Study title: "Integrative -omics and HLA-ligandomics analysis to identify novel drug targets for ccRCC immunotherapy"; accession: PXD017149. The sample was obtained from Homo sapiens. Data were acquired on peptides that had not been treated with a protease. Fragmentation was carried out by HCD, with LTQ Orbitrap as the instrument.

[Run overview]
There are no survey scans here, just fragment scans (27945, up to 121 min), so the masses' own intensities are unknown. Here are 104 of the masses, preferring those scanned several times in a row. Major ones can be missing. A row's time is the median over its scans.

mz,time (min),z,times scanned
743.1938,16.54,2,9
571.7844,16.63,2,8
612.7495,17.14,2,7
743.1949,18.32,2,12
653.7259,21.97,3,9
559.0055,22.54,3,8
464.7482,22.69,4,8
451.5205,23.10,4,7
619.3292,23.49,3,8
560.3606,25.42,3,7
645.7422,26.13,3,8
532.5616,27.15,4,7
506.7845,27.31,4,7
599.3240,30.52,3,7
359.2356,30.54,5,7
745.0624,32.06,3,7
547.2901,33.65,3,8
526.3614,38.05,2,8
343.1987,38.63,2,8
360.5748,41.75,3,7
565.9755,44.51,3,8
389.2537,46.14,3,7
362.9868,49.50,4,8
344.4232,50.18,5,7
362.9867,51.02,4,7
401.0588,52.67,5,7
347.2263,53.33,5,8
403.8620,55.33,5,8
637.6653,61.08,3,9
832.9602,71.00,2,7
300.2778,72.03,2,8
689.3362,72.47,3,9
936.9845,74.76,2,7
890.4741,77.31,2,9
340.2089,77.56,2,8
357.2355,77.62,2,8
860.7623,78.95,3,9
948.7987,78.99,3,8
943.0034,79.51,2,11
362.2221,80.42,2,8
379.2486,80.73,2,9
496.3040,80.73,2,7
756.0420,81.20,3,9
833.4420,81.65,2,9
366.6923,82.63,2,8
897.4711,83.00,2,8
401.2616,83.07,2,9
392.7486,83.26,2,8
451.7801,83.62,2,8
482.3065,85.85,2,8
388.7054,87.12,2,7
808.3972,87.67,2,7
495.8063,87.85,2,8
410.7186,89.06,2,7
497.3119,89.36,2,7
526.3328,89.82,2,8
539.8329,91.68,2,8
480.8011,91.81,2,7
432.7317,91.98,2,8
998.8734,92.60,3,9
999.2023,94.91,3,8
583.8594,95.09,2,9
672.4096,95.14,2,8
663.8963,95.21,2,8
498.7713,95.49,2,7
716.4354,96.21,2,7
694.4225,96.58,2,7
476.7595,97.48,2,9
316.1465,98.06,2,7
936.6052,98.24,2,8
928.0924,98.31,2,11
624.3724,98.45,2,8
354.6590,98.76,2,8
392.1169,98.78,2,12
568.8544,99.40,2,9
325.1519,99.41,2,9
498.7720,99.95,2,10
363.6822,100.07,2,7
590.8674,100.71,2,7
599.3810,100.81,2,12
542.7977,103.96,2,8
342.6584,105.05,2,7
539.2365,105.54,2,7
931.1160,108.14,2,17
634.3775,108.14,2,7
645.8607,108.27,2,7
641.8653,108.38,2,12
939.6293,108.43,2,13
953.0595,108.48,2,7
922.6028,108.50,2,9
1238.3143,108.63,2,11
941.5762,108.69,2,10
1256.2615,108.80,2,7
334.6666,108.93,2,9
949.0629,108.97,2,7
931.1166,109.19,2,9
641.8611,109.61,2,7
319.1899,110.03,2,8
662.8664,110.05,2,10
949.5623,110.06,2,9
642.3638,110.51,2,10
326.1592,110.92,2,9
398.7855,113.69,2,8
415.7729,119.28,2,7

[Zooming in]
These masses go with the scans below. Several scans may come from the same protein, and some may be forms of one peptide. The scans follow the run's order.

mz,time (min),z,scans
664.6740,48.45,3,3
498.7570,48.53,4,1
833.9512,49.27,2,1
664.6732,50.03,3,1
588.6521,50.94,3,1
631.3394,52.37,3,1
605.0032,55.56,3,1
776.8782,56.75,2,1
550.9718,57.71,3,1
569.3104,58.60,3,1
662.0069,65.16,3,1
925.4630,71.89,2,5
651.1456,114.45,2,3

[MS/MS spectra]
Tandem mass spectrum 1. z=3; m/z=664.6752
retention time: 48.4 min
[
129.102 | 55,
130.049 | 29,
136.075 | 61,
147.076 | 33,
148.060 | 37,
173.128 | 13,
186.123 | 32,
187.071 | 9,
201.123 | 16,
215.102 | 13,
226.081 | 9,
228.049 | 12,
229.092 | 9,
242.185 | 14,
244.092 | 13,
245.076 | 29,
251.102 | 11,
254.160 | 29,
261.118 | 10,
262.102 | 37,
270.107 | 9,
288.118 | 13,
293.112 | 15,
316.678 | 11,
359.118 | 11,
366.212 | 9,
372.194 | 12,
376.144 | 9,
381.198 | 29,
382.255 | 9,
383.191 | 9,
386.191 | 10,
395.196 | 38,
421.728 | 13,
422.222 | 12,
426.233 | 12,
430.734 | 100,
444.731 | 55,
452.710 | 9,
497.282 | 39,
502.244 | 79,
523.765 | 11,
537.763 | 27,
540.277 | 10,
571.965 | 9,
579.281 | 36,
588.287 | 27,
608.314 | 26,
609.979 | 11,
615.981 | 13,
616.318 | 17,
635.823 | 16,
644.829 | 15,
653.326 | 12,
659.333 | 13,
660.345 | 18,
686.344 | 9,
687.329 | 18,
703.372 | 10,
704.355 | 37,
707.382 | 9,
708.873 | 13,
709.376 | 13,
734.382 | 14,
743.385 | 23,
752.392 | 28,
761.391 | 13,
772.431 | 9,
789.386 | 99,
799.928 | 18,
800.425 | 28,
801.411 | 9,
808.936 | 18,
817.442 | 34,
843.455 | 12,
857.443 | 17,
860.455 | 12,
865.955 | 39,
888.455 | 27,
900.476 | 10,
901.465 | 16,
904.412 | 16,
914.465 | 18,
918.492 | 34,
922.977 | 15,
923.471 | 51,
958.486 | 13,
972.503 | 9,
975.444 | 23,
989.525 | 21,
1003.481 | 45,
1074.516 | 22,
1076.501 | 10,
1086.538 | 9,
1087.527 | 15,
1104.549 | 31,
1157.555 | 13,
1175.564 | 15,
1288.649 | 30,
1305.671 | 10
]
Sequences that fit:
1. ATLPNYEDVATFLRVDPA (prob. 0.90)
Protein: U5 small nuclear ribonucleoprotein 200 kDa helicase (SNRNP200, O75643)
Peak labels: immonium Y at 136.075, y4-H2O at 383.191, b5 at 497.282, y5-NH3 at 540.277, b6 at 660.345, a7 at 761.391, b7 at 789.386, y7-NH3 at 800.425, y7 at 817.442, y8-H2O at 900.476, y8-NH3 at 901.465, b8 at 904.412, y8 at 918.492, y9-NH3 at 972.503, y9 at 989.525, b9 at 1003.481, b10 at 1074.516, b11-H2O at 1157.555, b11 at 1175.564

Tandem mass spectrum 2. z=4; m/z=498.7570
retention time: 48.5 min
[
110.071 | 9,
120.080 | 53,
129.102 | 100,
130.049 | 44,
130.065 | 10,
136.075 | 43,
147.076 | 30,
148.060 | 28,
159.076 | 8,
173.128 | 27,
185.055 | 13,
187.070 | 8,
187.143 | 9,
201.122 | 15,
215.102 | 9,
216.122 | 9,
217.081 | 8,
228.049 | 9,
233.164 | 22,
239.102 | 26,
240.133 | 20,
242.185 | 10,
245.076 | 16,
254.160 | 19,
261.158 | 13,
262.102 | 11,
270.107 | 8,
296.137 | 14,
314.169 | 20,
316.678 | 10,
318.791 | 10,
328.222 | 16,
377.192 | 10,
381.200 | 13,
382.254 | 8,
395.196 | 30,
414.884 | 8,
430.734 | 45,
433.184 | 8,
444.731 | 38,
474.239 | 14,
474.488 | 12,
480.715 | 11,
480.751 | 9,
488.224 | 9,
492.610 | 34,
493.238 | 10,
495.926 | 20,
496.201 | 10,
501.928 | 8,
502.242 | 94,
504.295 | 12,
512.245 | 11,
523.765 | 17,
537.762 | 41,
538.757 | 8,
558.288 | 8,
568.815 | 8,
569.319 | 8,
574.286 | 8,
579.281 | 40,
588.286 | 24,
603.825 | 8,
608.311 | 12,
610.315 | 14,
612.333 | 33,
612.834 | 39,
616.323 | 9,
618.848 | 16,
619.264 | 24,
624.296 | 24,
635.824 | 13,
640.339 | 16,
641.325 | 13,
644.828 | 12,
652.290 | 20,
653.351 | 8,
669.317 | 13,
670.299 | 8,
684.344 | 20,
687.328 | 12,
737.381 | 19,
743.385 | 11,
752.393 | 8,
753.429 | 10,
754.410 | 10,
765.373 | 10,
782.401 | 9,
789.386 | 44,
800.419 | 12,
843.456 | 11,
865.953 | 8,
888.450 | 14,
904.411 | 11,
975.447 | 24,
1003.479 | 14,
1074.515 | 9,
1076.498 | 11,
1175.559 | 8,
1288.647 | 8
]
Sequences that fit:
1. KETMEKAVEEKIEWLE (prob. 0.85)
2. something unlisted (prob. 0.15)
Peak labels: y1-H2O at 130.049, y1 at 148.060, b2-H2O at 240.133, b9++ at 523.765, b10-H2O++ at 579.281, b10++ at 588.286, b5 at 619.264, y12-NH3++ at 743.385, y6-NH3 at 800.419, b10 at 1175.559

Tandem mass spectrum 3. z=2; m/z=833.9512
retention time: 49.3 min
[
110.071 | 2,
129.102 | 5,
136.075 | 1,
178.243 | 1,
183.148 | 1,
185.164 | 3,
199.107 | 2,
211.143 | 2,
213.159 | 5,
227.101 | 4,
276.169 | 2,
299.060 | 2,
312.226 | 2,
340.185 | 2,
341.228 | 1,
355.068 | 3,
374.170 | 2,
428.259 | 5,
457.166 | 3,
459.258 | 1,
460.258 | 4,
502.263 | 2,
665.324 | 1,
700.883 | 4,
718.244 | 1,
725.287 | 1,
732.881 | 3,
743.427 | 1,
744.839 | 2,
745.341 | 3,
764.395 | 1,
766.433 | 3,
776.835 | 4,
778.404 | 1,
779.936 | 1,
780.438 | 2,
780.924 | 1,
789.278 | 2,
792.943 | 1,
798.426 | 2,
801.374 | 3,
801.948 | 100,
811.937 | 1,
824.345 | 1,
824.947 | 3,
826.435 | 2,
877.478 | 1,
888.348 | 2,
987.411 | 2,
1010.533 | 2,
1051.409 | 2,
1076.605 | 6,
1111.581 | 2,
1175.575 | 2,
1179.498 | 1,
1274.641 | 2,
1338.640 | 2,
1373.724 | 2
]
Sequences that fit:
1. IVVYTGDRTVM[Oxidation]GRIA (prob. 0.90)
Protein: Sodium/potassium-transporting ATPase subunit alpha-1 (ATP1A1, P05023)
Peak labels: immonium Y at 136.075, a2 at 185.164, b2 at 213.159, b3 at 312.226, y3-H2O at 341.228, y8-CH4SO++ at 428.259, y8++ at 460.258, b13++ at 732.881, b14-NH3++ at 780.924, precursor-CH4SO++ at 801.948, precursor-H2O++ at 824.947, y11-NH3 at 1175.575, y12-NH3 at 1338.640

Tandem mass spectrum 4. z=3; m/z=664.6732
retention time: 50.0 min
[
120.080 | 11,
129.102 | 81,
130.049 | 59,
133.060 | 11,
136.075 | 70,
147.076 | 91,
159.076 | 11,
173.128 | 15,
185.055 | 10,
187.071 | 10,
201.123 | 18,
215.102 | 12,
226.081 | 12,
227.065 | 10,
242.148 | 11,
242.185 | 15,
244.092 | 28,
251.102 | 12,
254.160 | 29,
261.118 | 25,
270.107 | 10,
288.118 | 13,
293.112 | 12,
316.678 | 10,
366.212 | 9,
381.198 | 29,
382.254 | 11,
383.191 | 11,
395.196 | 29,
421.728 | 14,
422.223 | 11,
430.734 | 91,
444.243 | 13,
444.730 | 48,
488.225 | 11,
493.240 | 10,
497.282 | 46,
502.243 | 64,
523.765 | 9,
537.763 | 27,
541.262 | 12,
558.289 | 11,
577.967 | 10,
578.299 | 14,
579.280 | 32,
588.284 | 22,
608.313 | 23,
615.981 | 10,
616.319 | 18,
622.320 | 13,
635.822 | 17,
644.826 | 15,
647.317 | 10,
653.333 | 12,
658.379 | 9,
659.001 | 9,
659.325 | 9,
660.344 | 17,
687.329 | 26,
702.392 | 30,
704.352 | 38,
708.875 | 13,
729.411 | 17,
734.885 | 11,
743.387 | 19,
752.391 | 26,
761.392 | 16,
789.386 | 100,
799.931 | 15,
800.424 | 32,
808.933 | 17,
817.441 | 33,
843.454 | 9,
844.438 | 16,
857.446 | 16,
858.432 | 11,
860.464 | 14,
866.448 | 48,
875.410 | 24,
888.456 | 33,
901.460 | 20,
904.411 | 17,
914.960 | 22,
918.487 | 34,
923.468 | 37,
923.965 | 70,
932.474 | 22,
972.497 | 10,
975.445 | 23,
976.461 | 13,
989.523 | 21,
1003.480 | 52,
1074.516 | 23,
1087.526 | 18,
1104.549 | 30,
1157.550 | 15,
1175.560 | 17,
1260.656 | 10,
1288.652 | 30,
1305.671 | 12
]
Same precursor as scan 1, but 2 min later. Shared peaks include scan 1's b7, b8, b9, b10, b11, y7, y8 and y9.
Sequences that fit:
1. ATLPNYEDVATFLRVDPA (prob. 0.90)
Protein: U5 small nuclear ribonucleoprotein 200 kDa helicase (SNRNP200, O75643)
Peak labels: immonium F at 120.080, immonium Y at 136.075, y4-H2O at 383.191, b5 at 497.282, precursor-NH3+++ at 659.001, b6 at 660.344, a7 at 761.392, b7 at 789.386, y7-NH3 at 800.424, y7 at 817.441, y8-NH3 at 901.460, b8 at 904.411, y8 at 918.487, y9-NH3 at 972.497, y9 at 989.523, b9 at 1003.480, b10 at 1074.516, b11-H2O at 1157.550, b11 at 1175.560

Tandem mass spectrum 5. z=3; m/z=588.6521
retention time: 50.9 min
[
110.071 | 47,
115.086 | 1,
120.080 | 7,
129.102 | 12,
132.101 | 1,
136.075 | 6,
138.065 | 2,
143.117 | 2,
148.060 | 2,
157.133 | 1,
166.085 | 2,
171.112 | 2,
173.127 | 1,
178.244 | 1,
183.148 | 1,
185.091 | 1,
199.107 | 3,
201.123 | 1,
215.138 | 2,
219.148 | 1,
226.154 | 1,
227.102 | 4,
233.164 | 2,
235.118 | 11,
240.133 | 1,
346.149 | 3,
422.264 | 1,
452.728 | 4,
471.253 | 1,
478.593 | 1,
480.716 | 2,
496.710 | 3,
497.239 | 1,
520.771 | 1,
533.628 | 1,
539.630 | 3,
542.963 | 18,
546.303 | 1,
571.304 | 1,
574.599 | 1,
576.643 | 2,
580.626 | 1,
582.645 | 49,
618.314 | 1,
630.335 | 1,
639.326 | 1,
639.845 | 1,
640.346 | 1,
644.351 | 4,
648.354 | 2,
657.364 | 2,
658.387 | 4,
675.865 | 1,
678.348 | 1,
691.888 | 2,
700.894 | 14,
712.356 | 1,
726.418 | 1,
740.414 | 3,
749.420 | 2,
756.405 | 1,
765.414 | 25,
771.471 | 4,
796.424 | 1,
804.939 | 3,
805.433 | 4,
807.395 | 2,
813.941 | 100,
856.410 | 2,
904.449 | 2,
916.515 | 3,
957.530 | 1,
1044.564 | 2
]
Sequences that fit:
1. HPELSRSGELAVRALE (prob. 0.99)
Protein: Very long-chain specific acyl-CoA dehydrogenase, mitochondrial (ACADVL, P49748)
Peak labels: immonium H at 110.071, int(AV-CO) at 143.117, y1 at 148.060, int(AV) at 171.112, int(LS-CO) at 173.127, int(PE-CO) at 199.107, int(LS) at 201.123, int(PE) at 227.102, b2 at 235.118, b3-H2O at 346.149, y4-NH3 at 471.253, b9++ at 497.239, y15+++ at 542.963, precursor-H2O+++ at 582.645, y12++ at 644.351, y6 at 658.387, y13-H2O++ at 691.888, y13++ at 700.894, y14-H2O++ at 756.405, y14++ at 765.414, y7 at 771.471, y15-H2O++ at 804.939, y15-NH3++ at 805.433, y15++ at 813.941, y9 at 957.530, y10 at 1044.564

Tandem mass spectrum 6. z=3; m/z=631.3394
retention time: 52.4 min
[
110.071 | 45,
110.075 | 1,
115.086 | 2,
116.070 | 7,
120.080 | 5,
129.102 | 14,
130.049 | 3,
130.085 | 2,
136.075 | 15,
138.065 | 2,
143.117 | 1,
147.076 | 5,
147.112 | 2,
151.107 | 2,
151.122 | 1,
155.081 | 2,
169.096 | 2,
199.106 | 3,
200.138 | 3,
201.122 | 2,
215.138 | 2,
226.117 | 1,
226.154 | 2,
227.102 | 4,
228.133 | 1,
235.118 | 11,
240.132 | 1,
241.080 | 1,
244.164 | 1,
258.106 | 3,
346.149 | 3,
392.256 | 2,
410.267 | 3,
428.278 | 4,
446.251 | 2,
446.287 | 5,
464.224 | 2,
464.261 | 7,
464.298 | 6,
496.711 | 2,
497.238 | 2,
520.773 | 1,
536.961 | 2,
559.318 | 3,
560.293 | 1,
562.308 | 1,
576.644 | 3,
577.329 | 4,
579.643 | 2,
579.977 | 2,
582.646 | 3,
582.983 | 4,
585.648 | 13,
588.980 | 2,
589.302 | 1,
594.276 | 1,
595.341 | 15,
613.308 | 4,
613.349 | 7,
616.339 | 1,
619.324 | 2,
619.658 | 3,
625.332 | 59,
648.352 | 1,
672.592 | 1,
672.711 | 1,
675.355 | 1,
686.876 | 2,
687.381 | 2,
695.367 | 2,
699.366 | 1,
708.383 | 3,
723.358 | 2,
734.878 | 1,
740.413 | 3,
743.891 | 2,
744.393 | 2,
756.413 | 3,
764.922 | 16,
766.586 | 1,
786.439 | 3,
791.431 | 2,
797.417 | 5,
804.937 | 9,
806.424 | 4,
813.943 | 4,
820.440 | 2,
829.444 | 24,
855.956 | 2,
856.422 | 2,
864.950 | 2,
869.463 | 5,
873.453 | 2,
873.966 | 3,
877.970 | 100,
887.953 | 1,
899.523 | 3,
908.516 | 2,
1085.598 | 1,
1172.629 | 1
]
Against scan 5, this peptide measures about 128.06 Da heavier. Recurring here: that scan's b2 and b9++. Shifted by that mass, divided by the ion's charge: scan 5's y6 to 786.439 (y7 here), y7 to 899.523 (y8 here), y9 to 1085.598 (y10 here), y10 to 1172.629 (y11 here), y12++ to 708.383 (y13++ here).
Sequences that fit:
1. HPELSRSGELAVRALEQ (prob. 0.99)
Protein: Very long-chain specific acyl-CoA dehydrogenase, mitochondrial (ACADVL, P49748)
Peak labels: immonium H at 110.071, y1-NH3 at 130.049, y1 at 147.076, int(PE-CO) at 199.106, int(LS) at 201.122, int(PE) at 227.102, b2 at 235.118, y2-H2O at 258.106, b3-H2O at 346.149, b9++ at 497.238, y16+++ at 585.648, b11++ at 589.302, y5 at 616.339, precursor-H2O+++ at 625.332, y13++ at 708.383, b14-NH3++ at 743.891, b14-NH3++ 13C at 744.393, y14-NH3++ at 756.413, y14++ at 764.922, y7 at 786.439, y15-H2O++ at 820.440, y15++ at 829.444, b16-NH3++ at 864.950, y16-NH3++ at 869.463, y16++ at 877.970, y8 at 899.523, y10 at 1085.598, y11 at 1172.629

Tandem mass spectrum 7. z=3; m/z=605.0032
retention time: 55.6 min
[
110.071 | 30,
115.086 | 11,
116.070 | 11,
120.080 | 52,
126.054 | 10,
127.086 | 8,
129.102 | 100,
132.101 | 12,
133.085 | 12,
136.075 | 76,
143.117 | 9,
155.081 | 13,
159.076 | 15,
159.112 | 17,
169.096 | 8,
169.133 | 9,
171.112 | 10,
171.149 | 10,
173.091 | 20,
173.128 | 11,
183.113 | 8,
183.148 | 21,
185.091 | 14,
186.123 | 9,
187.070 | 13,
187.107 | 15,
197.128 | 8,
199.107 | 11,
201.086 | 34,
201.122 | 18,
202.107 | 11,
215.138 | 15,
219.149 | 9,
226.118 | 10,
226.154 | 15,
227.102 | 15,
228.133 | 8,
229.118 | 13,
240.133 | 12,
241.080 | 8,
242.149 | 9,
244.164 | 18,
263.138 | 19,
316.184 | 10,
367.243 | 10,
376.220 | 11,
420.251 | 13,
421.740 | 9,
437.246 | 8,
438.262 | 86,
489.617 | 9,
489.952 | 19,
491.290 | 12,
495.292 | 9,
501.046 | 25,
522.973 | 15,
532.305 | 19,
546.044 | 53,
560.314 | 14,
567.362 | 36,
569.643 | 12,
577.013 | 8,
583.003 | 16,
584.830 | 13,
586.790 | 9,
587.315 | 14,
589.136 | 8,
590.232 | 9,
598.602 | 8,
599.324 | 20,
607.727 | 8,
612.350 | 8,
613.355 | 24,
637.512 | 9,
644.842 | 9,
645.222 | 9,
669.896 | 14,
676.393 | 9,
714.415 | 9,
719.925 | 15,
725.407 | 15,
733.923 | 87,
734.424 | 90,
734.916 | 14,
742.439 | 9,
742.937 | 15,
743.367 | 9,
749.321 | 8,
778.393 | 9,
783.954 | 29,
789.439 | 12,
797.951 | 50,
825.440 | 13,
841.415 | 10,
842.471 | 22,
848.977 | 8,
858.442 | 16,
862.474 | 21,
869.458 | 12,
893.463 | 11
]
Sequences that fit:
1. KDRIISEINRLQQEA (prob. 0.99)
Protein: EMILIN-1 (EMILIN1, Q9Y6C2)
Peak labels: y2-H2O at 201.086, b2-H2O at 226.118, b2-NH3 at 227.102, b7++ at 421.740, precursor-NH3+++ at 599.324, b10++ at 613.355, b11++ at 669.896, b12-NH3++ at 725.407, b12++ at 733.923, b12++ 13C at 734.424, b13-NH3++ at 789.439, b13++ at 797.951, b7-NH3 at 825.440, y7-NH3 at 841.415, b7 at 842.471, y7 at 858.442, b14++ at 862.474

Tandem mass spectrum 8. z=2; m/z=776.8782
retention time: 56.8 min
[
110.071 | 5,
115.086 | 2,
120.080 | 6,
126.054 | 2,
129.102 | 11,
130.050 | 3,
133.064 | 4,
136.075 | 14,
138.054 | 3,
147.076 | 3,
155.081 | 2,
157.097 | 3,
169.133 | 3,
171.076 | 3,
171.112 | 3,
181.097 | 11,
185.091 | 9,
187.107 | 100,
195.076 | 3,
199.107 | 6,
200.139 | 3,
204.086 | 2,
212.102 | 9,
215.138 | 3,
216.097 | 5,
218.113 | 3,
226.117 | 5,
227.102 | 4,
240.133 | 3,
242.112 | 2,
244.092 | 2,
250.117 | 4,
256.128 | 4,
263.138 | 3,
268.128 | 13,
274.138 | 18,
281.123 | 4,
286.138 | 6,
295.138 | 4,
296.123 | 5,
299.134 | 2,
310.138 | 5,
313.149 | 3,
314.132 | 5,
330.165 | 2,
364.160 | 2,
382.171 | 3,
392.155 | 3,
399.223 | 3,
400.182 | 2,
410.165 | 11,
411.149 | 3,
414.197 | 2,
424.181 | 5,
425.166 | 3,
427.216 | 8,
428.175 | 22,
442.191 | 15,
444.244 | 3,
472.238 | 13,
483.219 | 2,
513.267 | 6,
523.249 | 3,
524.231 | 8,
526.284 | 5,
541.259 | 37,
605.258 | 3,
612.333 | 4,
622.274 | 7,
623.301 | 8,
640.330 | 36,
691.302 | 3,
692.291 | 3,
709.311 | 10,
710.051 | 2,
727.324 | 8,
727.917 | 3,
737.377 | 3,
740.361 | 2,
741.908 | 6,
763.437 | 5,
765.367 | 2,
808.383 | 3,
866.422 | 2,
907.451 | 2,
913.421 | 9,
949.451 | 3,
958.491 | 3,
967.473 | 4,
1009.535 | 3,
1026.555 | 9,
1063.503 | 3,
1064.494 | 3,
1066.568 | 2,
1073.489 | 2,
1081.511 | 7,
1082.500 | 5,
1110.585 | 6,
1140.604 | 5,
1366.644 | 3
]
Sequences that fit:
1. NPSEIVPETNPTSPA (prob. 0.99)
Protein: Low-density lipoprotein receptor-related protein 2 (LRP2, P98164)
Peak labels: int(PS-CO) at 157.097, int(PT-CO) at 171.112, int(PT-H2O) at 181.097, int(PS) at 185.091, y2 at 187.107, b2-NH3 at 195.076, int(PT) at 199.107, b2 at 212.102, int(TN) at 216.097, int(PE) at 227.102, y3-H2O at 256.128, int(PTS-H2O) at 268.128, y3 at 274.138, b3-H2O at 281.123, int(PTS) at 286.138, int(TNP-H2O) at 295.138, int(PSE-H2O) at 296.123, b3 at 299.134, int(TNP) at 313.149, int(PSE) at 314.132, int(SEI) at 330.165, a4 at 400.182, b4-H2O at 410.165, b4-NH3 at 411.149, int(TNPT) at 414.197, int(PSEI) at 427.216, b4 at 428.175, int(PETN) at 442.191, y5 at 472.238, a5 at 513.267, b5-H2O at 523.249, b5-NH3 at 524.231, int(PSEIV) at 526.284, b5 at 541.259, a6 at 612.333, b6-NH3 at 623.301, b6 at 640.330, b7 at 737.377, b8 at 866.422, y9 at 913.421, b9-H2O at 949.451, b9 at 967.473, b10-H2O at 1063.503, b10-NH3 at 1064.494, b10 at 1081.511, b13 at 1366.644

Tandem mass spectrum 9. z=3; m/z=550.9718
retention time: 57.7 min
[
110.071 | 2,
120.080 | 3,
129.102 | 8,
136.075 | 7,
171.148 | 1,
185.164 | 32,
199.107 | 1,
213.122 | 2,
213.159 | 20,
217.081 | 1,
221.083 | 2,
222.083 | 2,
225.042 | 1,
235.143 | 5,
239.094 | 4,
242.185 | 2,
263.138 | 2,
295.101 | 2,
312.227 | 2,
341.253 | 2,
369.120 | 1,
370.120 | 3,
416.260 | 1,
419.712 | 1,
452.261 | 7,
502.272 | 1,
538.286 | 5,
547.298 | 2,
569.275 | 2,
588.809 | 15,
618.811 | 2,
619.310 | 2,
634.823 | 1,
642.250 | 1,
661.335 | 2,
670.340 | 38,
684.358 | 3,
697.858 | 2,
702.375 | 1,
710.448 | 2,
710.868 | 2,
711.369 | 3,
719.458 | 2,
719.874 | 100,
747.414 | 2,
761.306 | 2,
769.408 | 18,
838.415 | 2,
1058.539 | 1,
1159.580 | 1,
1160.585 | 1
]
Compared with scan 3, this peptide measures about 15.99 Da lighter. The peaks in common include scan 3's b2 and b3. Moved by the same mass, divided by the ion's charge: that scan's y8++ to 452.261.
Sequences that fit:
1. IVVYTGDRTVMGRIA (prob. 0.99)
Protein: Sodium/potassium-transporting ATPase subunit alpha-1 (ATP1A1, P05023)
Peak labels: immonium Y at 136.075, a2 at 185.164, b2 at 213.159, int(VY-CO) at 235.143, int(VY) at 263.138, b3 at 312.227, y4 at 416.260, y8++ at 452.261, y10++ at 538.286, y5 at 547.298, y11++ at 588.809, y12-H2O++ at 661.335, y12++ at 670.340, y13-H2O++ at 710.868, y13-H2O++ 13C at 711.369, y13++ at 719.874, y7 at 747.414, y14++ at 769.408, y10-NH3 at 1058.539, y11-NH3 at 1159.580, y11-NH3 13C at 1160.585

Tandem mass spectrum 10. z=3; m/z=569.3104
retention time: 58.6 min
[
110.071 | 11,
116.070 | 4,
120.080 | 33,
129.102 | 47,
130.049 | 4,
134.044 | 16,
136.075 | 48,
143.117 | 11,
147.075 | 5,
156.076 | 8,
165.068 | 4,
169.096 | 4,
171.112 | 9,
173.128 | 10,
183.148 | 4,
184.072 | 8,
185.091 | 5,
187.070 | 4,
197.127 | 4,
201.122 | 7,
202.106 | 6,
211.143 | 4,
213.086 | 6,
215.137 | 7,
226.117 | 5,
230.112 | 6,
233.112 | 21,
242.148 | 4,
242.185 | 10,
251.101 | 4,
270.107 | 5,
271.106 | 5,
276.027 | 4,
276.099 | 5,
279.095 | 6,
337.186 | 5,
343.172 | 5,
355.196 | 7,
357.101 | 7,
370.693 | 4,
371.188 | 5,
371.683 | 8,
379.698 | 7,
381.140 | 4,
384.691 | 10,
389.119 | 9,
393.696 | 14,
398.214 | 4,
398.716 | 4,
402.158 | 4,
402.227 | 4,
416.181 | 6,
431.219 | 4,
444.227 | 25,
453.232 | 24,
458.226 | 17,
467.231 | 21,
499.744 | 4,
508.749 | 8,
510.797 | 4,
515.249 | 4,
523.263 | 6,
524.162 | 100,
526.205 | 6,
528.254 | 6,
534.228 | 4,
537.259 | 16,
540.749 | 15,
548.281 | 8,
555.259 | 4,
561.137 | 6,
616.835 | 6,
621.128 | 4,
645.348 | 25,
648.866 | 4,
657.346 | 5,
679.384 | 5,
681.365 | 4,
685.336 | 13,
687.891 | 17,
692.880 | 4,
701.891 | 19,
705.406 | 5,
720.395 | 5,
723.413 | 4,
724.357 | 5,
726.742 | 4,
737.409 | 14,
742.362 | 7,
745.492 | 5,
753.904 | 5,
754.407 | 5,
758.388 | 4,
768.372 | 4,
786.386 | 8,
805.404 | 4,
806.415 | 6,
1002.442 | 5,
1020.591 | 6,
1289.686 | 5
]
Sequences that fit:
1. LKLKYVM[Oxidation]QPDGIAVD (prob. 0.99)
Protein: Low-density lipoprotein receptor-related protein 2 (LRP2, P98164)
Peak labels: y1 at 134.044, immonium Y at 136.075, y2 at 233.112, int(GIA) at 242.148, b2 at 242.185, int(PDG) at 270.107, b8++ at 510.797, b10++ at 616.835, b11++ at 645.348, b12-H2O++ at 692.880, b12++ at 701.891, y13-NH3++ at 724.357, b13++ at 737.409, b6 at 745.492, b8 at 1020.591, b11 at 1289.686

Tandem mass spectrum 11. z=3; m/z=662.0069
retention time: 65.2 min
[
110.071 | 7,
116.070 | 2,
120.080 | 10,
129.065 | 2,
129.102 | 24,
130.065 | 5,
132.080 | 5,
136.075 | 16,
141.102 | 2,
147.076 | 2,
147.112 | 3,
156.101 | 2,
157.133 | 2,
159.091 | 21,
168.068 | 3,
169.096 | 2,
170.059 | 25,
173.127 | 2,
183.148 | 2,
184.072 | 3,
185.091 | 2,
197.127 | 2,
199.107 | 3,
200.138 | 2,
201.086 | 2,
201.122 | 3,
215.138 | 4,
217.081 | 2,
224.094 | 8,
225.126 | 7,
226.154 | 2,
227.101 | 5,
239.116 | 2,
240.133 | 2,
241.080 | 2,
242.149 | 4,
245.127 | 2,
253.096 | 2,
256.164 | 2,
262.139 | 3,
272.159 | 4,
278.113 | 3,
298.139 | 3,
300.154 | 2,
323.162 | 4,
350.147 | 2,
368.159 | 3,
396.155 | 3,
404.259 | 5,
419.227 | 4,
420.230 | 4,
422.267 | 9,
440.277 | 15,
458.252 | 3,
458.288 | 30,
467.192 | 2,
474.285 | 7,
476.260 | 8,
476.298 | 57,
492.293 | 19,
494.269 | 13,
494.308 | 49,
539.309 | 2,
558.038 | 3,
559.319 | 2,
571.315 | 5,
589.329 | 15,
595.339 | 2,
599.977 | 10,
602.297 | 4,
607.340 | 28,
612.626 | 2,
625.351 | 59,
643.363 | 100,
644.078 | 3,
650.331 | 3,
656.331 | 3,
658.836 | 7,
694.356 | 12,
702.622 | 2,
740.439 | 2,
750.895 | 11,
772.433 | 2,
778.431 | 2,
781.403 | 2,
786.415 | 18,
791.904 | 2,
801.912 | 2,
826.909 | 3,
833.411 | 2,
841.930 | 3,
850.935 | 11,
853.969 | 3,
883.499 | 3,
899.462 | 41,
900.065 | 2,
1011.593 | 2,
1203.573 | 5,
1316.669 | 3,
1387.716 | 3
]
Sequences that fit:
1. WPEALAISQRWQQQDK (prob. 0.99)
Protein: IgG receptor FcRn large subunit p51 (FCGRT, P55899)
Peak labels: y1-H2O at 129.102, y1 at 147.112, immonium W at 159.091, y2 at 262.139, y15+++ at 599.977, y9++ at 602.297, b6-H2O at 650.331, precursor-NH3+++ at 656.331, y10++ at 658.836, y11++ at 694.356, y12++ at 750.895, y13++ at 786.415, y14-H2O++ at 841.930, y14++ at 850.935, y15++ at 899.462, y9 at 1203.573, y10 at 1316.669, y11 at 1387.716

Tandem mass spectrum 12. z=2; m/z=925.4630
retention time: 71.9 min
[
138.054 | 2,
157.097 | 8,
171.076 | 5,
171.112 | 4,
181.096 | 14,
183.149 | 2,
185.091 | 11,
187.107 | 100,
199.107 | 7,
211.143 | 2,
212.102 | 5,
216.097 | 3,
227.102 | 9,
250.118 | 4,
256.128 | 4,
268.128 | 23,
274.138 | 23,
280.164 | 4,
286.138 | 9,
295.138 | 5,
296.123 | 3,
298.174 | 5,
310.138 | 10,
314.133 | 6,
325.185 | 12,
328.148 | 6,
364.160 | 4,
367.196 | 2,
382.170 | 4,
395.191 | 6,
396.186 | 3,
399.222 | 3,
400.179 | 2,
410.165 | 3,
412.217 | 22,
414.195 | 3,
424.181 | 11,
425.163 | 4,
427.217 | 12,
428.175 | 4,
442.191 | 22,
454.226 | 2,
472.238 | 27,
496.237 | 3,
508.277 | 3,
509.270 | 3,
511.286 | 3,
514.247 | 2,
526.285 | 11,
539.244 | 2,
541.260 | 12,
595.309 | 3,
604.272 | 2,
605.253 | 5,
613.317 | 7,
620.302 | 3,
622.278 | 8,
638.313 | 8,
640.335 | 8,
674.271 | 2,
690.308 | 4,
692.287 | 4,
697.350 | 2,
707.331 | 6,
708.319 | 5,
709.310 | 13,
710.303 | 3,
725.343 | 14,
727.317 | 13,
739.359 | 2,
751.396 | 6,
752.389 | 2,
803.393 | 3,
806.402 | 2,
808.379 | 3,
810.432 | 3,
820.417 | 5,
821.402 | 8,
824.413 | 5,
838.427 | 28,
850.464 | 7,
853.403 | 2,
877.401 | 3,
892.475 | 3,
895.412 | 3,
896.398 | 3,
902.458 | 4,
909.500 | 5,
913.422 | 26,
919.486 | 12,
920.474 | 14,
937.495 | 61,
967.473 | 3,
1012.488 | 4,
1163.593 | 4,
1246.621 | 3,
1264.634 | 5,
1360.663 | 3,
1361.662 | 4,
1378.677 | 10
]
Relative to scan 8, the neutral mass is about 297.17 Da heavier. Recurring here: scan 8's y2, y3, y5 and y9. Shifted by that mass: that scan's b2 to 509.270 (b5 here), b4 to 725.343 (b7 here), b5 to 838.427 (b8 here), b6 to 937.495 (b9 here), b8 to 1163.593 (b11 here).
Sequences that fit:
1. SPINPSEIVPETNPTSPA (prob. 0.98)
Protein: Low-density lipoprotein receptor-related protein 2 (LRP2, P98164)
Peak labels: a2 at 157.097, int(PT-CO) at 171.112, int(PT-H2O) at 181.096, int(PI-CO) at 183.149, b2 at 185.091, y2 at 187.107, int(PT) at 199.107, int(PI) at 211.143, int(NP) at 212.102, int(TN) at 216.097, int(PE) at 227.102, y3-H2O at 256.128, int(PTS-H2O) at 268.128, y3 at 274.138, b3-H2O at 280.164, int(PTS) at 286.138, int(PSE-H2O) at 296.123, b3 at 298.174, int(PET-H2O) at 310.138, int(PSE) at 314.133, int(PIN) at 325.185, int(PET) at 328.148, b4-NH3 at 395.191, int(NPTS) at 400.179, b4 at 412.217, int(TNPT) at 414.195, int(PSEI) at 427.217, int(NPSE) at 428.175, int(PETN) at 442.191, y5-H2O at 454.226, y5 at 472.238, b5 at 509.270, int(PSEIV) at 526.285, int(PETNP) at 539.244, int(PINPSE) at 638.313, a7 at 697.350, b7-H2O at 707.331, b7-NH3 at 708.319, b7 at 725.343, a8 at 810.432, b8-H2O at 820.417, b8-NH3 at 821.402, b8 at 838.427, y9-H2O at 895.412, y9-NH3 at 896.398, a9 at 909.500, y9 at 913.422, b9-H2O at 919.486, b9-NH3 at 920.474, b9 at 937.495, y10 at 1012.488, b11 at 1163.593, b12-H2O at 1246.621, b12 at 1264.634, b13-H2O at 1360.663, b13-NH3 at 1361.662, b13 at 1378.677

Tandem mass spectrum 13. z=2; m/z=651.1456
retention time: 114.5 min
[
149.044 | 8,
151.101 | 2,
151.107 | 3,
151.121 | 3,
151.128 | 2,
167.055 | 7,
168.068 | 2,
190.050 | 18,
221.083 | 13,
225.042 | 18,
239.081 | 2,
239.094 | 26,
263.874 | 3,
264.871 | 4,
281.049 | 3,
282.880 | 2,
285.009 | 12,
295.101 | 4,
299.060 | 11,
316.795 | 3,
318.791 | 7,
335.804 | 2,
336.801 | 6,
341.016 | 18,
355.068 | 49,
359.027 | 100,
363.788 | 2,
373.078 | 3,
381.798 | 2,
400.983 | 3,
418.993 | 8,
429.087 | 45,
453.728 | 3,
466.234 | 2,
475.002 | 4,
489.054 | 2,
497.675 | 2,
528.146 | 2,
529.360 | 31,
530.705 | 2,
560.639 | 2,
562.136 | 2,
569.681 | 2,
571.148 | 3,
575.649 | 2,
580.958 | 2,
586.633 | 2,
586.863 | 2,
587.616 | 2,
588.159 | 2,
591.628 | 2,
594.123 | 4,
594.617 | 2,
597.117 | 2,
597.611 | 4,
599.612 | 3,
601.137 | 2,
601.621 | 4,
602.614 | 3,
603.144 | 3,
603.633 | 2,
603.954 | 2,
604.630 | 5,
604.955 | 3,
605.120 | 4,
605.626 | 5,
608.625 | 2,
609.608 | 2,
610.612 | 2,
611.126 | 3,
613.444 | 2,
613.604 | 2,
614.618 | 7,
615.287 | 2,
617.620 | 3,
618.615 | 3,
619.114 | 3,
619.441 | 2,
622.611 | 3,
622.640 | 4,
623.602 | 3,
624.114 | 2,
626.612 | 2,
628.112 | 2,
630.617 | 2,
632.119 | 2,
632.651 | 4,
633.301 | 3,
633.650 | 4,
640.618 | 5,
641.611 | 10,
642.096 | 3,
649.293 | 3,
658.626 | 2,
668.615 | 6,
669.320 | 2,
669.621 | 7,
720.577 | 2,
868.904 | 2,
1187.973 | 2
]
Sequences that fit: no peptide assigned

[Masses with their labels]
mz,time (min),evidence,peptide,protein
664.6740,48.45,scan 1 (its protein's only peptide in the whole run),ATLPNYEDVATFLRVDPA,SNRNP200 (rests on one peptide)
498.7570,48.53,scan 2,KETMEKAVEEKIEWLE,-
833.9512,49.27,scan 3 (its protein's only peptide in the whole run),IVVYTGDRTVM[Oxidation]GRIA,ATP1A1 (rests on one peptide)
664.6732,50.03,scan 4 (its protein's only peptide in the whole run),ATLPNYEDVATFLRVDPA,SNRNP200 (rests on one peptide)
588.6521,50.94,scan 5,HPELSRSGELAVRALE,ACADVL
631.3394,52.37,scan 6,HPELSRSGELAVRALEQ,ACADVL
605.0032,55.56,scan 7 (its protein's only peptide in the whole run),KDRIISEINRLQQEA,EMILIN1 (rests on one peptide)
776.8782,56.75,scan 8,NPSEIVPETNPTSPA,LRP2
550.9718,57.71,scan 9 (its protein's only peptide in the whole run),IVVYTGDRTVMGRIA,ATP1A1 (rests on one peptide)
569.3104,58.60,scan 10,LKLKYVM[Oxidation]QPDGIAVD,LRP2
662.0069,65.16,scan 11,WPEALAISQRWQQQDK,FCGRT
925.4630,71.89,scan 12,SPINPSEIVPETNPTSPA,LRP2
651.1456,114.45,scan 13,not assigned,-

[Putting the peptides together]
- Scans 5 and 6: 2 peptides of Very long-chain specific acyl-CoA dehydrogenase, mitochondrial (ACADVL, P49748). These scans cover residues 526-542 of its 655 residues.
- Scans 8, 10 and 12: 3 peptides of Low-density lipoprotein receptor-related protein 2 (LRP2, P98164). These scans cover residues 4136-4150 and 4554-4571 of its 4655 residues.